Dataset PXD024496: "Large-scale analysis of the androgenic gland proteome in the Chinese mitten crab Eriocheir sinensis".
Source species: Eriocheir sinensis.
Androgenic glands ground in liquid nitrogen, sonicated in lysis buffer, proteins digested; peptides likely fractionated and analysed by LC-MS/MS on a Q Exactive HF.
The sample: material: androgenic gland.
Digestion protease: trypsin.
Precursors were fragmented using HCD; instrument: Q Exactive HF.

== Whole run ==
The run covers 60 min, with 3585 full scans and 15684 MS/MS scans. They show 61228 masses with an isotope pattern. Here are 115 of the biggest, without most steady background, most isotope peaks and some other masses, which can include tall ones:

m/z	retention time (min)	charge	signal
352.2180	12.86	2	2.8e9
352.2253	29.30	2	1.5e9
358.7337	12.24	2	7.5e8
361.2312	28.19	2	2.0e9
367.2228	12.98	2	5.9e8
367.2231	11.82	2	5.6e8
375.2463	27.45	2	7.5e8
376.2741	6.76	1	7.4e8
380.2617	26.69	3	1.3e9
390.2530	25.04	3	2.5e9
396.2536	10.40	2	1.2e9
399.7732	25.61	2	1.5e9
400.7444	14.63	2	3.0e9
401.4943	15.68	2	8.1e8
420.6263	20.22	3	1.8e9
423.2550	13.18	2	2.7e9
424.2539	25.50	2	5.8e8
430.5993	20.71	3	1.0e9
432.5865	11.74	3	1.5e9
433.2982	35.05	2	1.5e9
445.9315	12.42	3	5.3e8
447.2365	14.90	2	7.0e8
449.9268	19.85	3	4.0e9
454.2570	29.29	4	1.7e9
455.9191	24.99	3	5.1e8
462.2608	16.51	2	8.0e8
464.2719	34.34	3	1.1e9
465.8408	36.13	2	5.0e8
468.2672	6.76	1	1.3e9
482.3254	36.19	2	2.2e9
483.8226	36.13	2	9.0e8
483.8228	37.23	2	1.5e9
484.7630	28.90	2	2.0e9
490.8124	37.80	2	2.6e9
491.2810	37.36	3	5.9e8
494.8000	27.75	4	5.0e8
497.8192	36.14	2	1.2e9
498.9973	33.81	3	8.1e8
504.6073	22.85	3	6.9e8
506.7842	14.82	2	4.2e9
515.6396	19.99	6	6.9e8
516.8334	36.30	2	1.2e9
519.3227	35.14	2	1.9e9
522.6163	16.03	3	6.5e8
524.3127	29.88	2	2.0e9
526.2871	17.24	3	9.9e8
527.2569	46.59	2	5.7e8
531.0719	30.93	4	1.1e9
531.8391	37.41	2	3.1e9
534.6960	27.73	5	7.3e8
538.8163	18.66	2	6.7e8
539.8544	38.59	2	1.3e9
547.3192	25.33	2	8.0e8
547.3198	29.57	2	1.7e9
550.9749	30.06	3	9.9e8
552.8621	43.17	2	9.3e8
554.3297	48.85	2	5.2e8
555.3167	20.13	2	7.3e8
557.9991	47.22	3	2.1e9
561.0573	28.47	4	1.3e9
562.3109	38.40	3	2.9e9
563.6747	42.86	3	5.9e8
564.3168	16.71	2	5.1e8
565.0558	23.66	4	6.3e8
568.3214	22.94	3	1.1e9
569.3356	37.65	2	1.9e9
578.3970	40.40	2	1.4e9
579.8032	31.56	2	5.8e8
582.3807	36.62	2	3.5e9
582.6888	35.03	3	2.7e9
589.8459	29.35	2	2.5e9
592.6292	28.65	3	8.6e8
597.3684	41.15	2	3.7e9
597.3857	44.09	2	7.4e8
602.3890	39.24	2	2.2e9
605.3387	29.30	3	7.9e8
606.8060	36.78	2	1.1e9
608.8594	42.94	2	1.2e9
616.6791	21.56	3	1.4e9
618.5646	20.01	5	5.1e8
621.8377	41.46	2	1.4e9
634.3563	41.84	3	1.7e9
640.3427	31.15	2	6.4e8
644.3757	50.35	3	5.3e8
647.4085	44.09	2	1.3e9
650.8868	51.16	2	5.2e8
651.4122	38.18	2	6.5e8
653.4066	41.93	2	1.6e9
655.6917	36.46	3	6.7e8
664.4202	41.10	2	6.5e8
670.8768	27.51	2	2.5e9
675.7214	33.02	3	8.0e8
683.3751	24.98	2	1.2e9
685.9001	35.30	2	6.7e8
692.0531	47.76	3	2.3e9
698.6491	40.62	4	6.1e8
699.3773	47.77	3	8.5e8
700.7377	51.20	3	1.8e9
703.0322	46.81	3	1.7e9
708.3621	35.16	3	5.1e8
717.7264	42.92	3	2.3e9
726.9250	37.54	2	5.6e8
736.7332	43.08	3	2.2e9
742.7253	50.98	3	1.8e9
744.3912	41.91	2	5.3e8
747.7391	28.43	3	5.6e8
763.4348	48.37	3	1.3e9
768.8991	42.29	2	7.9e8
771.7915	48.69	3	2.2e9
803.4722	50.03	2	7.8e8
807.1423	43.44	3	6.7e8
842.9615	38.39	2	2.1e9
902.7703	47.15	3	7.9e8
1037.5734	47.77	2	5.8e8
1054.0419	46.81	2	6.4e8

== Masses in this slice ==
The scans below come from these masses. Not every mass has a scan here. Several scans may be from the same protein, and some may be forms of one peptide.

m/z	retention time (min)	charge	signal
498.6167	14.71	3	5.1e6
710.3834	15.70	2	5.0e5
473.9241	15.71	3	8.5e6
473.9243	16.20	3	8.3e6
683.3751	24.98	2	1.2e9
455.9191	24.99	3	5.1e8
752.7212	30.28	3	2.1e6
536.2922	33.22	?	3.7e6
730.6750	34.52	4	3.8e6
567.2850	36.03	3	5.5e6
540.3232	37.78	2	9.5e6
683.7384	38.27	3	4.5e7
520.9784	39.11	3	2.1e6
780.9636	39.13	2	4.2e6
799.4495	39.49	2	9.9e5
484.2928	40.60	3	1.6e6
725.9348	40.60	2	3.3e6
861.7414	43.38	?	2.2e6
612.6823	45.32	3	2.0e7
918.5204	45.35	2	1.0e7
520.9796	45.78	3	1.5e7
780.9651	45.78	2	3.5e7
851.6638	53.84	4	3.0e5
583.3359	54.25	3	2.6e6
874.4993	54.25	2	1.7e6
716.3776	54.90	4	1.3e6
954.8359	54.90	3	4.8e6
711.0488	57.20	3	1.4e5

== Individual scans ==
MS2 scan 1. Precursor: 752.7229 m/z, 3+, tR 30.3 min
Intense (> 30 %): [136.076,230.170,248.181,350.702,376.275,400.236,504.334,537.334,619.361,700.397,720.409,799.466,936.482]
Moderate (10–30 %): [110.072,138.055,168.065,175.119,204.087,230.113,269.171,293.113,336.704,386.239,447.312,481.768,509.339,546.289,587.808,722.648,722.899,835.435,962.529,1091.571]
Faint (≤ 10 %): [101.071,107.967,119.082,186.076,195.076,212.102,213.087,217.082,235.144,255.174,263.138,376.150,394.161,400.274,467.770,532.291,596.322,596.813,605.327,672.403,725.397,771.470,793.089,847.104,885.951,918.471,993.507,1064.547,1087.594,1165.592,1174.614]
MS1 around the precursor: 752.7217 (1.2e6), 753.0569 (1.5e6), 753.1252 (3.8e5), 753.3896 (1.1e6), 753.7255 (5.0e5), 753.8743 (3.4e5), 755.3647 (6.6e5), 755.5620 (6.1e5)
Putative peptide: (+229.16)-LGHYVYETQTDTN(+0.98)GAK(+229.16)
How sure: 99%
Annotated peaks: 101.071 -> imm(Q), 110.072 -> imm(H), 136.076 -> imm(Y), 212.102 -> TQ-H2O internal, 217.082 -> TD internal, 230.113 -> TQ internal, 230.170 -> intact tag, 235.144 -> YV-CO internal, 263.138 -> YV internal, 269.171 -> b3^2, 293.113 -> YE internal, 350.702 -> b4^2, 376.150 -> YET-H2O internal, 376.275 -> y1, 394.161 -> YET internal, 400.236 -> b5^2, 400.274 -> b2, 447.312 -> y2, 481.768 -> b6^2, 504.334 -> y3, 509.339 -> a3, 537.334 -> b3, 546.289 -> b7^2, 587.808 -> b8-H2O^2, 596.813 -> b8^2, 619.361 -> y4, 672.403 -> a4, 700.397 -> b4, 720.409 -> y5, 771.470 -> a5, 799.466 -> b5, 835.435 -> y6, 918.471 -> y7-H2O, 936.482 -> y7, 962.529 -> b6, 1064.547 -> y8, 1091.571 -> b7, 1165.592 -> y9, 1174.614 -> b8-H2O

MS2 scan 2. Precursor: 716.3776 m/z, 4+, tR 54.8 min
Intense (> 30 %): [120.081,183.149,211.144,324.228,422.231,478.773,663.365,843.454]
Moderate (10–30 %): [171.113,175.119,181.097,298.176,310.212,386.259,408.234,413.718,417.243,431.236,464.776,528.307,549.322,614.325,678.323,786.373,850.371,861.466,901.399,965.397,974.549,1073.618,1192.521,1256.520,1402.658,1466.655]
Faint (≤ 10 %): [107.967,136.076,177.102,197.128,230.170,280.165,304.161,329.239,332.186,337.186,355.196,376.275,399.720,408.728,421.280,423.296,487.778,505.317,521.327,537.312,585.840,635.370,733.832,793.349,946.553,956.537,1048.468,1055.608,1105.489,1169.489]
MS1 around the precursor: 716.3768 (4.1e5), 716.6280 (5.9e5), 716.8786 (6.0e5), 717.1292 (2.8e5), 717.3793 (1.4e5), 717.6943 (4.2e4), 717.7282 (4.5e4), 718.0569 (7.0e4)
Putative peptide: (+229.16)-VGYNPTIVPILPISGFN(+0.98)GDNM(+15.99)LER
How sure: 99%
Annotated peaks: 120.081 -> imm(F), 136.076 -> imm(Y), 175.119 -> y1, 183.149 -> PI-CO internal, 197.128 -> VP internal, 211.144 -> PI internal, 230.170 -> intact tag, 280.165 -> PIS-H2O internal, 298.176 -> PIS internal, 304.161 -> y2, 310.212 -> IVP internal, 324.228 -> PIL internal, 329.239 -> b1, 355.196 -> PISG internal, 386.259 -> b2, 417.243 -> y3, 421.280 -> PILP internal, 423.296 -> IVPI internal, 521.327 -> a3, 549.322 -> b3, 614.325 -> y5-CH4SO, 635.370 -> a4, 663.365 -> b4, 678.323 -> y5, 733.832 -> y13^2, 786.373 -> y7-CH4SO, 793.349 -> y6, 843.454 -> b6-H2O, 850.371 -> y7, 861.466 -> b6, 901.399 -> y8-CH4SO, 946.553 -> a7, 956.537 -> b7-H2O, 965.397 -> y8, 974.549 -> b7, 1048.468 -> y9-CH4SO, 1055.608 -> b8-H2O, 1073.618 -> b8, 1105.489 -> y10-CH4SO, 1169.489 -> y10, 1192.521 -> y11-CH4SO, 1256.520 -> y11, 1402.658 -> y13-CH4SO, 1466.655 -> y13

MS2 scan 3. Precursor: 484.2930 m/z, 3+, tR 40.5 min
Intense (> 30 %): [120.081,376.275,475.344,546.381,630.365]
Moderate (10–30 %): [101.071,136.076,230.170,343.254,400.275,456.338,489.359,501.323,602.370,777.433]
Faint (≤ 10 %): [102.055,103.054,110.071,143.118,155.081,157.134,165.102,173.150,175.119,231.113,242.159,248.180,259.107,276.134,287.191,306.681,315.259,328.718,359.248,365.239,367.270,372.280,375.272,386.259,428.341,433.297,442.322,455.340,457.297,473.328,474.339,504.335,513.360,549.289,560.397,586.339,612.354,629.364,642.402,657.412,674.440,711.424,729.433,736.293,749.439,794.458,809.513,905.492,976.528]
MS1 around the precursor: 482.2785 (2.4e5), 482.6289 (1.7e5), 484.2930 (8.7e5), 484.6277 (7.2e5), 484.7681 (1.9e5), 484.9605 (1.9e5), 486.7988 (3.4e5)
Putative peptide: (+229.16)-GLTEFQAVK(+229.16)
How sure: 99%
Annotated peaks: 101.071 -> imm(Q), 102.055 -> imm(E), 120.081 -> imm(F), 230.170 -> intact tag, 276.134 -> FQ internal, 287.191 -> b1, 359.248 -> y1-NH3, 372.280 -> a2, 376.275 -> y1, 400.275 -> b2, 473.328 -> a3, 475.344 -> y2, 501.323 -> b3, 546.381 -> y3, 602.370 -> a4, 612.354 -> b4-H2O, 630.365 -> b4, 657.412 -> y4-NH3, 674.440 -> y4, 749.439 -> a5, 777.433 -> b5, 905.492 -> b6, 976.528 -> b7

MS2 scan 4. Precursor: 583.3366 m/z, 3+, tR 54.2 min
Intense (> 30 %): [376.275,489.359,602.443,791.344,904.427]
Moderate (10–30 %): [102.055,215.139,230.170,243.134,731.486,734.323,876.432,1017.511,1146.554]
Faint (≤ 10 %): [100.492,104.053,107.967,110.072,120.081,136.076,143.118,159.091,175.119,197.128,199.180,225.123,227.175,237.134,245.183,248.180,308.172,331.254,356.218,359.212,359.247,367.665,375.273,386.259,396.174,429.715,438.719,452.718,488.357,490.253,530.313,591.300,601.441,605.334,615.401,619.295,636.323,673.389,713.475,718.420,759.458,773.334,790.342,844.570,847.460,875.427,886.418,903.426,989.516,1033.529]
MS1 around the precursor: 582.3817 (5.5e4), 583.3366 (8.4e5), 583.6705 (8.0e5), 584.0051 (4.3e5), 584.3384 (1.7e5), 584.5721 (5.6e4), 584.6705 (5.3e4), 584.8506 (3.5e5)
Putative peptide: (+229.16)-EMQ(+0.98)DGILELIK(+229.16)
How sure: 99%
Annotated peaks: 102.055 -> imm(E), 104.053 -> imm(M), 199.180 -> IL-CO internal, 215.139 -> LE-CO internal, 225.123 -> LE-H2O internal, 227.175 -> IL internal, 230.170 -> intact tag, 243.134 -> LE internal, 245.183 -> y2^2, 356.218 -> ILE internal, 359.212 -> b1, 359.247 -> y1-NH3, 376.275 -> y1, 489.359 -> y2, 490.253 -> b2, 591.300 -> a3, 602.443 -> y3, 619.295 -> b3, 713.475 -> y4-H2O, 731.486 -> y4, 734.323 -> b4, 773.334 -> b5-H2O, 791.344 -> b5, 844.570 -> y5, 876.432 -> a6, 886.418 -> b6-H2O, 904.427 -> b6, 989.516 -> a7, 1017.511 -> b7, 1146.554 -> b8

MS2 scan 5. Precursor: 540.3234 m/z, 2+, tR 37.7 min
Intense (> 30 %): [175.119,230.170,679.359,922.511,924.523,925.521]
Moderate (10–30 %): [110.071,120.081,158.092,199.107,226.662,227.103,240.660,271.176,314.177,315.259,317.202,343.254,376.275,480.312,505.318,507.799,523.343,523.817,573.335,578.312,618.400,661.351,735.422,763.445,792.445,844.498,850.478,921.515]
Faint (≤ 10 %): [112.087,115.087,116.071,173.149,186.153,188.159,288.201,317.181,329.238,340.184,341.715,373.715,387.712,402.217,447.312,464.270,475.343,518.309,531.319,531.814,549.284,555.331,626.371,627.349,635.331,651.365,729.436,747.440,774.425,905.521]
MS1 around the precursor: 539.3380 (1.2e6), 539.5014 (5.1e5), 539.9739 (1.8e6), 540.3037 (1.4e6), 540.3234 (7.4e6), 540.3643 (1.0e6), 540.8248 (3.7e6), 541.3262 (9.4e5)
Putative peptide: (+229.16)-SFNTILR
How sure: 95%
Annotated peaks: 112.087 -> imm(R-NH3), 120.081 -> imm(F), 158.092 -> y1-NH3, 175.119 -> y1, 230.170 -> intact tag, 271.176 -> y2-NH3, 288.201 -> y2, 317.202 -> b1, 373.715 -> y6-NH3^2, 464.270 -> b2, 531.319 -> parent-H2O^2, 531.814 -> parent-NH3^2, 578.312 -> b3, 651.365 -> a4, 661.351 -> b4-H2O, 679.359 -> b4, 763.445 -> y6, 792.445 -> b5, 905.521 -> b6

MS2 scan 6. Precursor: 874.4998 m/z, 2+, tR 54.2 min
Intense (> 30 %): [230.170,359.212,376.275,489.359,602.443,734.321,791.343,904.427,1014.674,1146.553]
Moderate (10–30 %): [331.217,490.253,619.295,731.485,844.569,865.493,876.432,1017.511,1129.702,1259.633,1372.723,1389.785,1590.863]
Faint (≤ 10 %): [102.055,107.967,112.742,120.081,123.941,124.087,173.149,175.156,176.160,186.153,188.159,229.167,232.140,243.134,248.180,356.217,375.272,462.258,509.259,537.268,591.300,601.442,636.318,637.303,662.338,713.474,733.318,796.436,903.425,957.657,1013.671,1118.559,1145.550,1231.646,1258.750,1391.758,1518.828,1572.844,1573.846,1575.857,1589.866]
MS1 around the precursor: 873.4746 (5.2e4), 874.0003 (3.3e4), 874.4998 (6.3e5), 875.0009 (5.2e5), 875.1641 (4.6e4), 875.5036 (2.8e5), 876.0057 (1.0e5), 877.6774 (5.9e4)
Same neutral mass as scan 4, in a different charge state and at about the same time. The peaks in common include scan 4's b6, b7, b8, y1, y2, y3, y4 and y5.
Putative peptide: (+229.16)-EMQ(+0.98)DGILELIK(+229.16)
How sure: 99%
Annotated peaks: 102.055 -> imm(E), 230.170 -> intact tag, 243.134 -> LE internal, 331.217 -> a1, 356.217 -> ILE internal, 359.212 -> b1, 376.275 -> y1, 462.258 -> a2, 489.359 -> y2, 490.253 -> b2, 591.300 -> a3, 602.443 -> y3, 619.295 -> b3, 713.474 -> y4-H2O, 731.485 -> y4, 734.321 -> b4, 791.343 -> b5, 844.569 -> y5, 865.493 -> parent-H2O^2, 876.432 -> a6, 904.427 -> b6, 957.657 -> y6, 1014.674 -> y7, 1017.511 -> b7, 1118.559 -> a8, 1129.702 -> y8, 1146.553 -> b8, 1231.646 -> a9, 1258.750 -> y9, 1259.633 -> b9, 1372.723 -> b10, 1389.785 -> y10

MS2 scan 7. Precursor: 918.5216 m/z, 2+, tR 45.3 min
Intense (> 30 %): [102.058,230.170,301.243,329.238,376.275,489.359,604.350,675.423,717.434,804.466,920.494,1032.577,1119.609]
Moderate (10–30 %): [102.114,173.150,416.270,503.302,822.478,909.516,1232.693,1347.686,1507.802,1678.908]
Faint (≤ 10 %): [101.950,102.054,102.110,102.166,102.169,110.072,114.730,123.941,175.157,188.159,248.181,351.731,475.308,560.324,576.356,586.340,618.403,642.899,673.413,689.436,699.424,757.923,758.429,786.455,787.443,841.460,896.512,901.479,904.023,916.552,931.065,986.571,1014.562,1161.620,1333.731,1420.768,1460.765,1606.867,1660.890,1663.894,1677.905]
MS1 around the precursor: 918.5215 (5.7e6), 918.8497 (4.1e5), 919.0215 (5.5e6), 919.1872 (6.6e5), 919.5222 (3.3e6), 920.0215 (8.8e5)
Putative peptide: no peptide assigned

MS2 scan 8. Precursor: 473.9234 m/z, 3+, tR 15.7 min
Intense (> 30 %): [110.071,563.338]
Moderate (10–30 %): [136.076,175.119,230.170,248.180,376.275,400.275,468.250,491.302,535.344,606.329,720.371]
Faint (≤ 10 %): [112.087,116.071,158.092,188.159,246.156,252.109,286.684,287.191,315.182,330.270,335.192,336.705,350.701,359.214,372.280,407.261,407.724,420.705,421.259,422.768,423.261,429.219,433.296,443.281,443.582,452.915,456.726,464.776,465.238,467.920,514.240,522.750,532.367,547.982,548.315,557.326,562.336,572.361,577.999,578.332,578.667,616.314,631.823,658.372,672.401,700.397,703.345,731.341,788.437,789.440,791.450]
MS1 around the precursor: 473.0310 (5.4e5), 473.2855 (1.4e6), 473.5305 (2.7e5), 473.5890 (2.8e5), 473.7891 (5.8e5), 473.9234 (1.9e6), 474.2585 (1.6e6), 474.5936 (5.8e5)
Putative peptide: (+229.16)-GIYHNDN(+0.98)K(+229.16)
How sure: 99%
Annotated peaks: 110.071 -> imm(H), 136.076 -> imm(Y), 230.170 -> intact tag, 246.156 -> y2^2, 252.109 -> HN internal, 287.191 -> b1, 350.701 -> b4^2, 372.280 -> a2, 376.275 -> y1, 400.275 -> b2, 407.724 -> b5^2, 420.705 -> y5-NH3^2, 429.219 -> y5^2, 456.726 -> b6-NH3^2, 465.238 -> b6^2, 467.920 -> parent-H2O^3, 468.250 -> parent-NH3^3, 491.302 -> y2, 514.240 -> b7-NH3^2, 522.750 -> b7^2, 535.344 -> a3, 563.338 -> b3, 606.329 -> y3, 672.401 -> a4, 700.397 -> b4, 703.345 -> y4-NH3, 720.371 -> y4

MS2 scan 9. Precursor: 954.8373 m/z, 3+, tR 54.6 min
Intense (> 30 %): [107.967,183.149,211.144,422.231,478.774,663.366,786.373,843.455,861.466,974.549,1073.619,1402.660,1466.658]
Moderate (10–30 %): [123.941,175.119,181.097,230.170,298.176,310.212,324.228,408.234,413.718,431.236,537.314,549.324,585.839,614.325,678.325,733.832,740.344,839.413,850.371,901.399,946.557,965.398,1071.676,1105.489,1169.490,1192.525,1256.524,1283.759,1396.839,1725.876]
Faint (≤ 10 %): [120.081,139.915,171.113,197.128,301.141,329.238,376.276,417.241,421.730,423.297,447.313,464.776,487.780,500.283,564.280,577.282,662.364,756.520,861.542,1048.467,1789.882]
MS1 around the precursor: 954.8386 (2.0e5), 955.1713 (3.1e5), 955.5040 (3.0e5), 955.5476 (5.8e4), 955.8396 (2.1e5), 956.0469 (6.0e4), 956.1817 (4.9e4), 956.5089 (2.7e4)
The same neutral mass as scan 2, in a different charge state and at about the same time. Recurring here: that scan's y3, y5, y7, y8, y10, y11, y13 and y13^2.
Putative peptide: (+229.16)-VGYNPTIVPILPISGFN(+0.98)GDNM(+15.99)LER
How sure: 99%
Annotated peaks: 120.081 -> imm(F), 175.119 -> y1, 230.170 -> intact tag, 298.176 -> PIS internal, 310.212 -> IVP internal, 324.228 -> PIL internal, 329.238 -> b1, 417.241 -> y3, 423.297 -> IVPI internal, 500.283 -> y4-CH4SO, 549.324 -> b3, 564.280 -> y4, 614.325 -> y5-CH4SO, 663.366 -> b4, 678.325 -> y5, 733.832 -> y13^2, 786.373 -> y7-CH4SO, 843.455 -> b6-H2O, 850.371 -> y7, 861.466 -> b6, 901.399 -> y8-CH4SO, 946.557 -> a7, 965.398 -> y8, 974.549 -> b7, 1048.467 -> y9-CH4SO, 1073.619 -> b8, 1105.489 -> y10-CH4SO, 1169.490 -> y10, 1192.525 -> y11-CH4SO, 1256.524 -> y11, 1283.759 -> b10, 1396.839 -> b11, 1402.660 -> y13-CH4SO, 1466.658 -> y13, 1725.876 -> y16-CH4SO, 1789.882 -> y16

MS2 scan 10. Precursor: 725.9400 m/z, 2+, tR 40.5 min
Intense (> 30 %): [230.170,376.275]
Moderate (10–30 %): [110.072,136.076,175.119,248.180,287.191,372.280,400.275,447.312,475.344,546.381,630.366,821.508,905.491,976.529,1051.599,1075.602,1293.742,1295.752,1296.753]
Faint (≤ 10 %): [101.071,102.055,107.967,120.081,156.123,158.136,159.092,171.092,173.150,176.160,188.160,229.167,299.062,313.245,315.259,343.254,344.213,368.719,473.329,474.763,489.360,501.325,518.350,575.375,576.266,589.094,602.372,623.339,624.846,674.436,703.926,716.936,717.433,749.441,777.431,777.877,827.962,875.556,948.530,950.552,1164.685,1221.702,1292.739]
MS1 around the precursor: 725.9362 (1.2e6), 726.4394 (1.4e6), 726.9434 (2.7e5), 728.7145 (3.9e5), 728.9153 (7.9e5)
Same neutral mass as scan 3, in a different charge state and at about the same time. Recurring here: scan 3's b4, b5, b6, b7, y1, y2, y3 and y4.
Putative peptide: (+229.16)-GLTEFQAVK(+229.16)
How sure: 99%
Annotated peaks: 101.071 -> imm(Q), 102.055 -> imm(E), 120.081 -> imm(F), 230.170 -> intact tag, 287.191 -> b1, 372.280 -> a2, 376.275 -> y1, 400.275 -> b2, 473.329 -> a3, 475.344 -> y2, 501.325 -> b3, 546.381 -> y3, 602.372 -> a4, 630.366 -> b4, 674.436 -> y4, 716.936 -> parent-H2O^2, 717.433 -> parent-H2O^2 isotope, 749.441 -> a5, 777.431 -> b5, 821.508 -> y5, 905.491 -> b6, 948.530 -> a7, 950.552 -> y6, 976.529 -> b7, 1051.599 -> y7, 1075.602 -> b8, 1164.685 -> y8

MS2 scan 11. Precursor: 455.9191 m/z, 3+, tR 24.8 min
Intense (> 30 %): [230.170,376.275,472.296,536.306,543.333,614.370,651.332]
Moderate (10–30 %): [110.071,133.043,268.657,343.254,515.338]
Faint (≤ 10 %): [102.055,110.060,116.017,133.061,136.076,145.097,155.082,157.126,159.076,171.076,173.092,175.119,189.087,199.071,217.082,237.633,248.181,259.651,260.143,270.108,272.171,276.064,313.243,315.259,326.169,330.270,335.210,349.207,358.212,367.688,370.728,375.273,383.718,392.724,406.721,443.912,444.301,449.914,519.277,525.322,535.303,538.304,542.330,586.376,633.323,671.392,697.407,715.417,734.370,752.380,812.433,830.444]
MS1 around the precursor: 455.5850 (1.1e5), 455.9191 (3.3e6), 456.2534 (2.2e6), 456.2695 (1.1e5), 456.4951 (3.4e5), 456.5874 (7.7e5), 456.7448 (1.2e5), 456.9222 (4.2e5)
Putative peptide: (+229.16)-LEAATDC(+57.02)K(+229.16)
How sure: 99%
Annotated peaks: 102.055 -> imm(E), 133.043 -> imm(C(cam)), 145.097 -> AT-CO internal, 155.082 -> AT-H2O internal, 173.092 -> AT internal, 189.087 -> TD-CO internal, 199.071 -> TD-H2O internal, 217.082 -> TD internal, 230.170 -> intact tag, 260.143 -> y2-NH3^2, 268.657 -> y2^2, 276.064 -> DC(+57.02) internal, 315.259 -> a1, 326.169 -> y3^2, 343.254 -> b1, 367.688 -> y4-H2O^2, 376.275 -> y1, 444.301 -> a2, 449.914 -> parent-H2O^3, 472.296 -> b2, 515.338 -> a3, 519.277 -> y2-NH3, 525.322 -> b3-H2O, 536.306 -> y2, 543.333 -> b3, 586.376 -> a4, 614.370 -> b4, 633.323 -> y3-H2O, 651.332 -> y3, 697.407 -> b5-H2O, 715.417 -> b5, 734.370 -> y4-H2O, 752.380 -> y4, 812.433 -> b6-H2O, 830.444 -> b6

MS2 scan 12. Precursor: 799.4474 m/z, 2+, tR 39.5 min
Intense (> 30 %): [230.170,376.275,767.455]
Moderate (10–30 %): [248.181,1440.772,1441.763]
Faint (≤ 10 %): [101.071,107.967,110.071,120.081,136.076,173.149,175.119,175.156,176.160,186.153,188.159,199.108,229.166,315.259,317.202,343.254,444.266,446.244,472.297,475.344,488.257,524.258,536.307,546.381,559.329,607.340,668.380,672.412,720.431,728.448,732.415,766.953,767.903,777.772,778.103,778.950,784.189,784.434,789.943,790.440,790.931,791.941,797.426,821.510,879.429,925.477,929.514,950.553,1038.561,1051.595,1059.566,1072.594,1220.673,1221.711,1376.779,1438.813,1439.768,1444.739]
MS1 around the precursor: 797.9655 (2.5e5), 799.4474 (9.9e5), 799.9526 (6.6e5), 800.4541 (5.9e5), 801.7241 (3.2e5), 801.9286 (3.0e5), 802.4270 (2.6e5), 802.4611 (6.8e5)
Putative peptide: (+229.16)-SELLQEYEK(+229.16) selected as M+1
How sure: 99%
Annotated peaks: 101.071 -> imm(Q), 136.076 -> imm(Y), 230.170 -> intact tag, 317.202 -> b1, 376.275 -> y1, 446.244 -> b2, 559.329 -> b3, 668.380 -> y3, 672.412 -> b4, 789.943 -> parent-H2O^2, 790.440 -> parent-NH3^2, 797.426 -> y4, 925.477 -> y5, 929.514 -> b6, 1038.561 -> y6

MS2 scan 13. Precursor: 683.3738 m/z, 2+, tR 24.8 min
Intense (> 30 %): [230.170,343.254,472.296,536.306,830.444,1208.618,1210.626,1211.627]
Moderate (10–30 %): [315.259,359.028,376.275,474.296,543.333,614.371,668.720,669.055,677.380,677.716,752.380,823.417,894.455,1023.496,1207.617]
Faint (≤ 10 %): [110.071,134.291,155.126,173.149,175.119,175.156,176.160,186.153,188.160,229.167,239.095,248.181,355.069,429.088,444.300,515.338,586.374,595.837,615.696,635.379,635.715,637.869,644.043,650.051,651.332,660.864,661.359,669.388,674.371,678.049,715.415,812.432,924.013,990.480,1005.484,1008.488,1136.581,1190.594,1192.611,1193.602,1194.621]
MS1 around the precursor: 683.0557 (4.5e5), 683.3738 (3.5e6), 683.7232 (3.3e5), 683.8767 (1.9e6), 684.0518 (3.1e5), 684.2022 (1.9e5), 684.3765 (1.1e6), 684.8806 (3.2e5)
The same neutral mass as scan 11, in a different charge state and at about the same time. The peaks in common include scan 11's b3, b4, b5, b6, y1, y2, y3 and y4.
Putative peptide: (+229.16)-LEAATDC(+57.02)K(+229.16)
How sure: 99%
Annotated peaks: 230.170 -> intact tag, 315.259 -> a1, 343.254 -> b1, 376.275 -> y1, 444.300 -> a2, 472.296 -> b2, 515.338 -> a3, 536.306 -> y2, 543.333 -> b3, 586.374 -> a4, 614.371 -> b4, 651.332 -> y3, 674.371 -> parent-H2O^2, 715.415 -> b5, 752.380 -> y4, 812.432 -> b6-H2O, 823.417 -> y5, 830.444 -> b6, 894.455 -> y6, 990.480 -> b7, 1005.484 -> y7-H2O, 1023.496 -> y7

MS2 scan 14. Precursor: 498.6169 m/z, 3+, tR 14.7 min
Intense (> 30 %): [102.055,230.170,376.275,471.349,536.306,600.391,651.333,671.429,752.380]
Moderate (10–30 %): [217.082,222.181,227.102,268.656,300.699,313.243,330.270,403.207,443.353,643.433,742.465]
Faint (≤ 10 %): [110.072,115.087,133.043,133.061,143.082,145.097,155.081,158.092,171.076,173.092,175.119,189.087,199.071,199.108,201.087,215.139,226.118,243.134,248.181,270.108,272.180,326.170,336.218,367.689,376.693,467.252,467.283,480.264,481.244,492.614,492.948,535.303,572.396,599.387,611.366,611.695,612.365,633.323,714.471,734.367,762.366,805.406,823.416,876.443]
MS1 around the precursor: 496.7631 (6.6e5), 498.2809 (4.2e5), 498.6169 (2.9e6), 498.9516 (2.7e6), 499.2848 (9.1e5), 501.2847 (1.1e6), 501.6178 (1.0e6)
Against scan 11, the neutral mass is about 128.09 Da heavier. Shared peaks include scan 11's y1, y2, y2^2, y3, y3^2 and y4. Moved by the same mass: that scan's b1 to 471.349 (b2 here), b2 to 600.391 (b3 here), b3 to 671.429 (b4 here), b4 to 742.465 (b5 here).
Putative peptide: K(+229.16)LEAATDC(+57.02)K(+229.16)
How sure: 90%
Annotated peaks: 102.055 -> imm(E), 115.087 -> AA-CO internal, 133.043 -> imm(C(cam)), 143.082 -> AA internal, 145.097 -> AT-CO internal, 155.081 -> AT-H2O internal, 173.092 -> AT internal, 189.087 -> TD-CO internal, 199.071 -> TD-H2O internal, 201.087 -> EA internal, 215.139 -> LE-CO internal, 217.082 -> TD internal, 230.170 -> intact tag, 243.134 -> LE internal, 268.656 -> y2^2, 300.699 -> b3^2, 326.170 -> y3^2, 330.270 -> a1, 336.218 -> b4^2, 367.689 -> y4-H2O^2, 376.275 -> y1, 376.693 -> y4^2, 403.207 -> y5-H2O^2, 443.353 -> a2, 471.349 -> b2, 492.614 -> parent-H2O^3, 492.948 -> parent-H2O^3 isotope, 536.306 -> y2, 572.396 -> a3, 600.391 -> b3, 633.323 -> y3-H2O, 643.433 -> a4, 651.333 -> y3, 671.429 -> b4, 714.471 -> a5, 734.367 -> y4-H2O, 742.465 -> b5, 752.380 -> y4, 805.406 -> y5-H2O, 823.416 -> y5, 876.443 -> y6-H2O

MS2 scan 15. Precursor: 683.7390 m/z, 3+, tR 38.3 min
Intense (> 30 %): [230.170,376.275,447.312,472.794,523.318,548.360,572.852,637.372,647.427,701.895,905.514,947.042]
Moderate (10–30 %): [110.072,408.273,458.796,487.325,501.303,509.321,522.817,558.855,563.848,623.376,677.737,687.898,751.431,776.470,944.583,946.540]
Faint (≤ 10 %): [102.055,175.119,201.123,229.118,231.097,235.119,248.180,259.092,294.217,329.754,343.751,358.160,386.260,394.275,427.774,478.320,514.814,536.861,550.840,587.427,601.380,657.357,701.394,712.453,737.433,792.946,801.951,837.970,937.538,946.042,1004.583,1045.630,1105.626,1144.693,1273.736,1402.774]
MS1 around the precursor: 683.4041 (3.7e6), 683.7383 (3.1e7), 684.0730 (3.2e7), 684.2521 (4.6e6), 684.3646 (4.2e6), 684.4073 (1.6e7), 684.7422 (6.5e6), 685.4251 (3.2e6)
Putative peptide: (+229.16)-K(+229.16)EVESLQ(+0.98)Q(+0.98)ASLK(+229.16)
How sure: 60%
Not ruled out: (+229.16)-K(+229.16)EVSELQ(+0.98)Q(+0.98)ASLK(+229.16) (prob. 10%)
The peaks leave doubt about the order of one residue pair.
Annotated peaks (top candidate): 102.055 -> imm(E), 201.123 -> SL internal, 229.118 -> EV internal, 230.170 -> intact tag, 231.097 -> Q(+0.98)Q(+0.98)-CO internal, 259.092 -> Q(+0.98)Q(+0.98) internal, 294.217 -> b1^2, 358.160 -> EVE internal, 376.275 -> y1, 408.273 -> b3^2, 472.794 -> b4^2, 563.848 -> b6-H2O^2, 572.852 -> b6^2, 587.427 -> b1, 637.372 -> b7^2, 647.427 -> y4, 677.737 -> parent-H2O^3, 701.895 -> b8^2, 776.470 -> y5, 905.514 -> y6, 944.583 -> b4, 1105.626 -> y8, 1144.693 -> b6, 1273.736 -> b7, 1402.774 -> b8

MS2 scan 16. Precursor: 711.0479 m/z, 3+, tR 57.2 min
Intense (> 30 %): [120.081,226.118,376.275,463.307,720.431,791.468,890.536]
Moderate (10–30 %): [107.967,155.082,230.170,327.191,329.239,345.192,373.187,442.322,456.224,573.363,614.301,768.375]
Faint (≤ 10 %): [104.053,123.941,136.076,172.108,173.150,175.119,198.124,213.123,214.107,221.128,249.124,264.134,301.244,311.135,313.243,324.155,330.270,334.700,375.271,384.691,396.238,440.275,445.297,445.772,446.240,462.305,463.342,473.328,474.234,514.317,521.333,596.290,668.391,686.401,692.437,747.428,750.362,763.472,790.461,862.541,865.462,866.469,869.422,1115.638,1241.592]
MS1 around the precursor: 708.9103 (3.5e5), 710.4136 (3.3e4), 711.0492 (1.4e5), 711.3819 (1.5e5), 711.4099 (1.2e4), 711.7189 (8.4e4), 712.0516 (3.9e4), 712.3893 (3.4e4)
Putative peptide: (+229.16)-VLMFAVPGAFTPGC(+47.98)SK(+229.16)
How sure: 90%
Annotated peaks: 104.053 -> imm(M), 120.081 -> imm(F), 155.082 -> PG internal, 221.128 -> FT-CO internal, 226.118 -> PGA internal, 230.170 -> intact tag, 249.124 -> FT internal, 301.244 -> a1, 329.239 -> b1, 373.187 -> PGAF internal, 376.275 -> y1, 384.691 -> y5^2, 442.322 -> b2, 445.297 -> y2-H2O, 463.307 -> y2, 474.234 -> PGAFT internal, 573.363 -> b3, 596.290 -> y3-H2O, 614.301 -> y3, 692.437 -> a4, 720.431 -> b4, 750.362 -> y5-H2O, 763.472 -> a5, 768.375 -> y5, 791.468 -> b5, 862.541 -> a6, 869.422 -> y6, 890.536 -> b6, 1115.638 -> b9, 1241.592 -> y10

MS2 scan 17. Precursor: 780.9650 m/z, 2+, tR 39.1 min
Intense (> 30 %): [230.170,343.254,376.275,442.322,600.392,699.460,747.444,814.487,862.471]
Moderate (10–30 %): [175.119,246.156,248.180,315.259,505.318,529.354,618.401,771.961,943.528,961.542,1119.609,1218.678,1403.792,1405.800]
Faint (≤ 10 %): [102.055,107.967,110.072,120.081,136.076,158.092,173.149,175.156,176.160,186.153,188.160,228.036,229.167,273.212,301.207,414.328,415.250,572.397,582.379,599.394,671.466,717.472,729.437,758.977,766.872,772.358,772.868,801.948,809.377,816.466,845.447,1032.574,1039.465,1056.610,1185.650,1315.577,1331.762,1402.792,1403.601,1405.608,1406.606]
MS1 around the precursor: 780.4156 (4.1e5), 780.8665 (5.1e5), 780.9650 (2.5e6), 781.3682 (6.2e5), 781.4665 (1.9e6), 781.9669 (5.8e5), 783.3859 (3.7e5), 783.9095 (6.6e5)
Putative peptide: (+229.16)-LVSAVN(+0.98)EIEK(+229.16)
How sure: 99%
Annotated peaks: 102.055 -> imm(E), 230.170 -> intact tag, 315.259 -> a1, 343.254 -> b1, 376.275 -> y1, 414.328 -> a2, 442.322 -> b2, 505.318 -> y2, 529.354 -> b3, 572.397 -> a4, 582.379 -> b4-H2O, 600.392 -> b4, 618.401 -> y3, 671.466 -> a5, 699.460 -> b5, 729.437 -> y4-H2O, 747.444 -> y4, 771.961 -> parent-H2O^2, 814.487 -> b6, 845.447 -> y5-NH3, 862.471 -> y5, 943.528 -> b7, 961.542 -> y6, 1032.574 -> y7, 1056.610 -> b8, 1119.609 -> y8, 1185.650 -> b9, 1218.678 -> y9

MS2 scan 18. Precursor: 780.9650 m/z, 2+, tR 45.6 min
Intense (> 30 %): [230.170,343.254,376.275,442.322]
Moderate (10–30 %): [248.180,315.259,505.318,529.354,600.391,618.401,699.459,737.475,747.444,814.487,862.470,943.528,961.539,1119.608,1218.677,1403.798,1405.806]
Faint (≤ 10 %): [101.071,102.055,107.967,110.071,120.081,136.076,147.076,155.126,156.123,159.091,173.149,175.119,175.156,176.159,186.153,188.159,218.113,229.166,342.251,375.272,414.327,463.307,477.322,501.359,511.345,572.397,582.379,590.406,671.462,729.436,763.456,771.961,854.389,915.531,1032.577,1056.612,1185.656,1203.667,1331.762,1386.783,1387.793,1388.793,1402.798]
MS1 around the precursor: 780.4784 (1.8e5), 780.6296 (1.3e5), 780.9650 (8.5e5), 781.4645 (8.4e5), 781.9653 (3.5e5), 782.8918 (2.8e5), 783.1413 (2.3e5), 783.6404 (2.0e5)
Same precursor as scan 17, but 6 min later. Recurring here: that scan's y2, y3, y4, y5, y6, y7, y8 and y9.
Putative peptide: (+229.16)-LVSAVN(+0.98)EIEK(+229.16)
How sure: 99%
Annotated peaks: 102.055 -> imm(E), 230.170 -> intact tag, 315.259 -> a1, 343.254 -> b1, 376.275 -> y1, 414.327 -> a2, 442.322 -> b2, 501.359 -> a3, 505.318 -> y2, 511.345 -> b3-H2O, 529.354 -> b3, 572.397 -> a4, 582.379 -> b4-H2O, 600.391 -> b4, 618.401 -> y3, 671.462 -> a5, 699.459 -> b5, 729.436 -> y4-H2O, 747.444 -> y4, 771.961 -> parent-H2O^2, 814.487 -> b6, 862.470 -> y5, 915.531 -> a7, 943.528 -> b7, 961.539 -> y6, 1032.577 -> y7, 1056.612 -> b8, 1119.608 -> y8, 1185.656 -> b9, 1218.677 -> y9

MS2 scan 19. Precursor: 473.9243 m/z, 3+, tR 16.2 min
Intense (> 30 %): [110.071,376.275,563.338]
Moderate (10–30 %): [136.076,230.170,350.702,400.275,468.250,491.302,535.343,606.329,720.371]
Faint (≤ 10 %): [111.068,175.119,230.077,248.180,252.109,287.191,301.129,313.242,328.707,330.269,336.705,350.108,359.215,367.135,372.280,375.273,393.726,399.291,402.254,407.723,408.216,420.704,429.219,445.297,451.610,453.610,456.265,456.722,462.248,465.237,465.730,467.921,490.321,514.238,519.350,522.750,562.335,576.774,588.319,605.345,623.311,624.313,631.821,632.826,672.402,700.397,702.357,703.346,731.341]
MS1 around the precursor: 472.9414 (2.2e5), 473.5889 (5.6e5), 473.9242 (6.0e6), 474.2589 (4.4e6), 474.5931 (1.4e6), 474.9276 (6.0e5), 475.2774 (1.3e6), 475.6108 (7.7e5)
The same precursor as scan 8. The peaks in common include that scan's b5^2, b6^2, b7^2, y1, y2, y3, y4 and y5^2.
Putative peptide: (+229.16)-GIYHNDN(+0.98)K(+229.16)
How sure: 99%
Annotated peaks: 110.071 -> imm(H), 136.076 -> imm(Y), 230.077 -> ND internal, 230.170 -> intact tag, 252.109 -> HN internal, 287.191 -> b1, 301.129 -> YH internal, 350.702 -> b4^2, 367.135 -> HND internal, 372.280 -> a2, 376.275 -> y1, 400.275 -> b2, 407.723 -> b5^2, 420.704 -> y5-NH3^2, 429.219 -> y5^2, 456.722 -> b6-NH3^2, 465.237 -> b6^2, 467.921 -> parent-H2O^3, 468.250 -> parent-NH3^3, 491.302 -> y2, 514.238 -> b7-NH3^2, 522.750 -> b7^2, 535.343 -> a3, 563.338 -> b3, 588.319 -> y3-H2O, 606.329 -> y3, 672.402 -> a4, 700.397 -> b4, 702.357 -> y4-H2O, 703.346 -> y4-NH3, 720.371 -> y4

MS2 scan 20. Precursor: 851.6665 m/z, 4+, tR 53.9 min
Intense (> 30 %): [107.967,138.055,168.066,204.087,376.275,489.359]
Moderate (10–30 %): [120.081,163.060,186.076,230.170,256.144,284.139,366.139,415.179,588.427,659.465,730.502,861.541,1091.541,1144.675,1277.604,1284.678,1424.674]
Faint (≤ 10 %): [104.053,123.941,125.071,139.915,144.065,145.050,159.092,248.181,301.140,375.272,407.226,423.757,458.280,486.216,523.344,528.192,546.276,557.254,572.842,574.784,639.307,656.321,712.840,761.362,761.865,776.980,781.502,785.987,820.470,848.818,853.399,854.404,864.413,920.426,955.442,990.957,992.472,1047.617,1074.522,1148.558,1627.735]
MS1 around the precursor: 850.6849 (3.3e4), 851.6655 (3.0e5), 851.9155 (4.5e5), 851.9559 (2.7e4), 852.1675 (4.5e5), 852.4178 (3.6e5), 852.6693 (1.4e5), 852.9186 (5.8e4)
Putative peptide: not identified

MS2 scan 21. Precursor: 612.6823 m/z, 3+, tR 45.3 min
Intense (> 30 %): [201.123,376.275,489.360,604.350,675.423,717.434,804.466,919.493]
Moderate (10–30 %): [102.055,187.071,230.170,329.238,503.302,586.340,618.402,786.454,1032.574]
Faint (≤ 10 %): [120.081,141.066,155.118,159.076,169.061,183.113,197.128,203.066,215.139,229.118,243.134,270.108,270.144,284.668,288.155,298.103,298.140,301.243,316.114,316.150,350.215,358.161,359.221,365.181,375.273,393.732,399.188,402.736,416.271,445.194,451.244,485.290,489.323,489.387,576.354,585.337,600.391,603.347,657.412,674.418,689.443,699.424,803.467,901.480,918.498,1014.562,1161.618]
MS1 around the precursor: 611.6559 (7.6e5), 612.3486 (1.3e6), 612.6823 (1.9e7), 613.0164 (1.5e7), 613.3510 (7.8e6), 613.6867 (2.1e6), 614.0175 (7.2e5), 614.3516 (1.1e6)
Putative peptide: (+229.16)-VSSTLSN(+0.98)LEGELK(+229.16)
How sure: 95%
Annotated peaks: 102.055 -> imm(E), 159.076 -> EG-CO internal, 169.061 -> EG-H2O internal, 183.113 -> LS-H2O internal, 187.071 -> EG internal, 197.128 -> TL-H2O internal, 201.123 -> LS internal, 203.066 -> SN(+0.98) internal, 215.139 -> TL internal, 229.118 -> N(+0.98)L internal, 230.170 -> intact tag, 243.134 -> LE internal, 298.103 -> EGE-H2O internal, 298.140 -> LSN(+0.98)-H2O internal, 301.243 -> a1, 316.114 -> EGE internal, 316.150 -> LSN(+0.98) internal, 329.238 -> b1, 358.161 -> N(+0.98)LE internal, 376.275 -> y1, 393.732 -> y5-H2O^2, 402.736 -> y5^2, 416.271 -> b2, 445.194 -> SN(+0.98)LE internal, 485.290 -> b3-H2O, 489.360 -> y2, 503.302 -> b3, 576.354 -> a4, 586.340 -> b4-H2O, 600.391 -> y3-H2O, 604.350 -> b4, 618.402 -> y3, 657.412 -> y4-H2O, 675.423 -> y4, 689.443 -> a5, 699.424 -> b5-H2O, 717.434 -> b5, 786.454 -> b6-H2O, 804.466 -> b6, 901.480 -> b7-H2O, 919.493 -> b7, 1014.562 -> b8-H2O, 1032.574 -> b8, 1161.618 -> b9

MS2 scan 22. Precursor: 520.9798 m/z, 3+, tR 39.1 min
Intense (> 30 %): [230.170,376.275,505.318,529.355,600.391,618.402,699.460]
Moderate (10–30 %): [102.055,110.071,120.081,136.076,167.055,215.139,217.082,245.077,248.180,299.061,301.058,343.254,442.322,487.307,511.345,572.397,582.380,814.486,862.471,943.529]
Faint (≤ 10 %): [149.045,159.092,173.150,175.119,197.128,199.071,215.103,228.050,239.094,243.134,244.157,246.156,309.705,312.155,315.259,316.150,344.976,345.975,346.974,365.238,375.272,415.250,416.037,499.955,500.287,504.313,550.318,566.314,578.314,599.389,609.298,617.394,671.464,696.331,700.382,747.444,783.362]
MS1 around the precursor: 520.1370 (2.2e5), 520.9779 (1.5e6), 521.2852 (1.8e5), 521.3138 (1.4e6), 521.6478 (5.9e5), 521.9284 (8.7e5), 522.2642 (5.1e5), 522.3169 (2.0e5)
Same neutral mass as scan 17, at another charge and at about the same time. Shared peaks include scan 17's b5, b6, b7, y1, y2, y3, y4 and y5.
Putative peptide: (+229.16)-LVSAVN(+0.98)EIEK(+229.16)
How sure: 99%
Annotated peaks: 102.055 -> imm(E), 215.103 -> VN(+0.98) internal, 215.139 -> EI-CO internal, 217.082 -> N(+0.98)E-CO internal, 230.170 -> intact tag, 243.134 -> EI internal, 244.157 -> y2-H2O^2, 245.077 -> N(+0.98)E internal, 309.705 -> y3^2, 315.259 -> a1, 343.254 -> b1, 376.275 -> y1, 442.322 -> b2, 487.307 -> y2-H2O, 505.318 -> y2, 511.345 -> b3-H2O, 529.355 -> b3, 572.397 -> a4, 582.380 -> b4-H2O, 600.391 -> b4, 618.402 -> y3, 671.464 -> a5, 699.460 -> b5, 747.444 -> y4, 814.486 -> b6, 862.471 -> y5, 943.529 -> b7

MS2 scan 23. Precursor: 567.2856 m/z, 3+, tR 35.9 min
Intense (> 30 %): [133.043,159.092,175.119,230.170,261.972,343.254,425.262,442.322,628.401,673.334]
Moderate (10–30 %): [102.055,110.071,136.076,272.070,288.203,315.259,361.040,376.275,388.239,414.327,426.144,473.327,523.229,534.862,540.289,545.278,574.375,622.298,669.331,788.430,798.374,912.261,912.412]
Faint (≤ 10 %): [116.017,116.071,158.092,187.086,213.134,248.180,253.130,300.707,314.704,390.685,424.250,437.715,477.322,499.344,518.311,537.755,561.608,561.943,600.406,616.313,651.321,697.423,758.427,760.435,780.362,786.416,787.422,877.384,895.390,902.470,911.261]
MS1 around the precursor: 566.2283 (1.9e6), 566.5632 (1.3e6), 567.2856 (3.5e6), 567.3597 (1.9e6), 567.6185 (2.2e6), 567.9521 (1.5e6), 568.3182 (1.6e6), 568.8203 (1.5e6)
Putative peptide: (+229.16)-LVWC(+57.02)NEEDHLR
How sure: 99%
Annotated peaks: 102.055 -> imm(E), 110.071 -> imm(H), 133.043 -> imm(C(cam)), 158.092 -> y1-NH3, 159.092 -> imm(W), 175.119 -> y1, 213.134 -> y3^2, 230.170 -> intact tag, 288.203 -> y2, 315.259 -> a1, 343.254 -> b1, 390.685 -> y6-H2O^2, 414.327 -> a2, 425.262 -> y3, 442.322 -> b2, 540.289 -> y4, 561.608 -> parent-NH3^3, 561.943 -> parent-NH3^3 isotope, 600.406 -> a3, 628.401 -> b3, 651.321 -> y5-H2O, 669.331 -> y5, 760.435 -> a4, 780.362 -> y6-H2O, 788.430 -> b4, 798.374 -> y6, 895.390 -> y7-NH3, 902.470 -> b5, 912.412 -> y7

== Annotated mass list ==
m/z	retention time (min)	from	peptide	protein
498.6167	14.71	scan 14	K(+229.16)LEAATDC(+57.02)K(+229.16)	Arginine kinase (Q9NH48)
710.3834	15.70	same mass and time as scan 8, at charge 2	(+229.16)-GIYHNDN(+0.98)K(+229.16)	Arginine kinase (Q9NH48)
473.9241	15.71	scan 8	(+229.16)-GIYHNDN(+0.98)K(+229.16)	Arginine kinase (Q9NH48)
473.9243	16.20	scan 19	(+229.16)-GIYHNDN(+0.98)K(+229.16)	Arginine kinase (Q9NH48)
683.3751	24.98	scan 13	(+229.16)-LEAATDC(+57.02)K(+229.16)	Arginine kinase (Q9NH48)
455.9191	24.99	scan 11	(+229.16)-LEAATDC(+57.02)K(+229.16)	Arginine kinase (Q9NH48)
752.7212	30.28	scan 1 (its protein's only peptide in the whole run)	(+229.16)-LGHYVYETQTDTN(+0.98)GAK(+229.16)	Toll-interacting protein (A0A0N6X8J6) (rests on one peptide)
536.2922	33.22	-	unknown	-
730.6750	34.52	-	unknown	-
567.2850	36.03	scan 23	(+229.16)-LVWC(+57.02)NEEDHLR	Arginine kinase (Q9NH48)
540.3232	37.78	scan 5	(+229.16)-SFNTILR	IRP
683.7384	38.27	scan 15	(+229.16)-K(+229.16)EVESLQ(+0.98)Q(+0.98)ASLK(+229.16) (uncertain)	-
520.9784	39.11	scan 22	(+229.16)-LVSAVN(+0.98)EIEK(+229.16)	Arginine kinase (Q9NH48)
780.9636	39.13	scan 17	(+229.16)-LVSAVN(+0.98)EIEK(+229.16)	Arginine kinase (Q9NH48)
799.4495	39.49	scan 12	(+229.16)-SELLQEYEK(+229.16) selected as M+1	PPAF
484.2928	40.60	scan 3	(+229.16)-GLTEFQAVK(+229.16)	Arginine kinase (Q9NH48)
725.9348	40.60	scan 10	(+229.16)-GLTEFQAVK(+229.16)	Arginine kinase (Q9NH48)
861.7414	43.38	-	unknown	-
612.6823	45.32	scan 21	(+229.16)-VSSTLSN(+0.98)LEGELK(+229.16)	Arginine kinase (Q9NH48)
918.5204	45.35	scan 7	unknown	-
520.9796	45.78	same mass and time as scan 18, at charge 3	(+229.16)-LVSAVN(+0.98)EIEK(+229.16)	Arginine kinase (Q9NH48)
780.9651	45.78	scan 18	(+229.16)-LVSAVN(+0.98)EIEK(+229.16)	Arginine kinase (Q9NH48)
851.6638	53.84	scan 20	unknown	-
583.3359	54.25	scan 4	(+229.16)-EMQ(+0.98)DGILELIK(+229.16)	Arginine kinase (Q9NH48)
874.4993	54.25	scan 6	(+229.16)-EMQ(+0.98)DGILELIK(+229.16)	Arginine kinase (Q9NH48)
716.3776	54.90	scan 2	(+229.16)-VGYNPTIVPILPISGFN(+0.98)GDNM(+15.99)LER	Elongation factor 1-alpha (A0A2D1N515)
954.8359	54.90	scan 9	(+229.16)-VGYNPTIVPILPISGFN(+0.98)GDNM(+15.99)LER	Elongation factor 1-alpha (A0A2D1N515)
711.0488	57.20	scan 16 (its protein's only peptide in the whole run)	(+229.16)-VLMFAVPGAFTPGC(+47.98)SK(+229.16)	Prx5 (rests on one peptide)

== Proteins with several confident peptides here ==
- Scans 3, 4, 6, 8, 10, 11, 13, 14, 17, 18, 19, 21, 22 and 23: 8 peptides of Arginine kinase (Q9NH48, Eriocheir sinensis). These scans cover residues 16-24, 152-164, 209-216, 219-229, 246-255 and 332-351 of its 357 residues.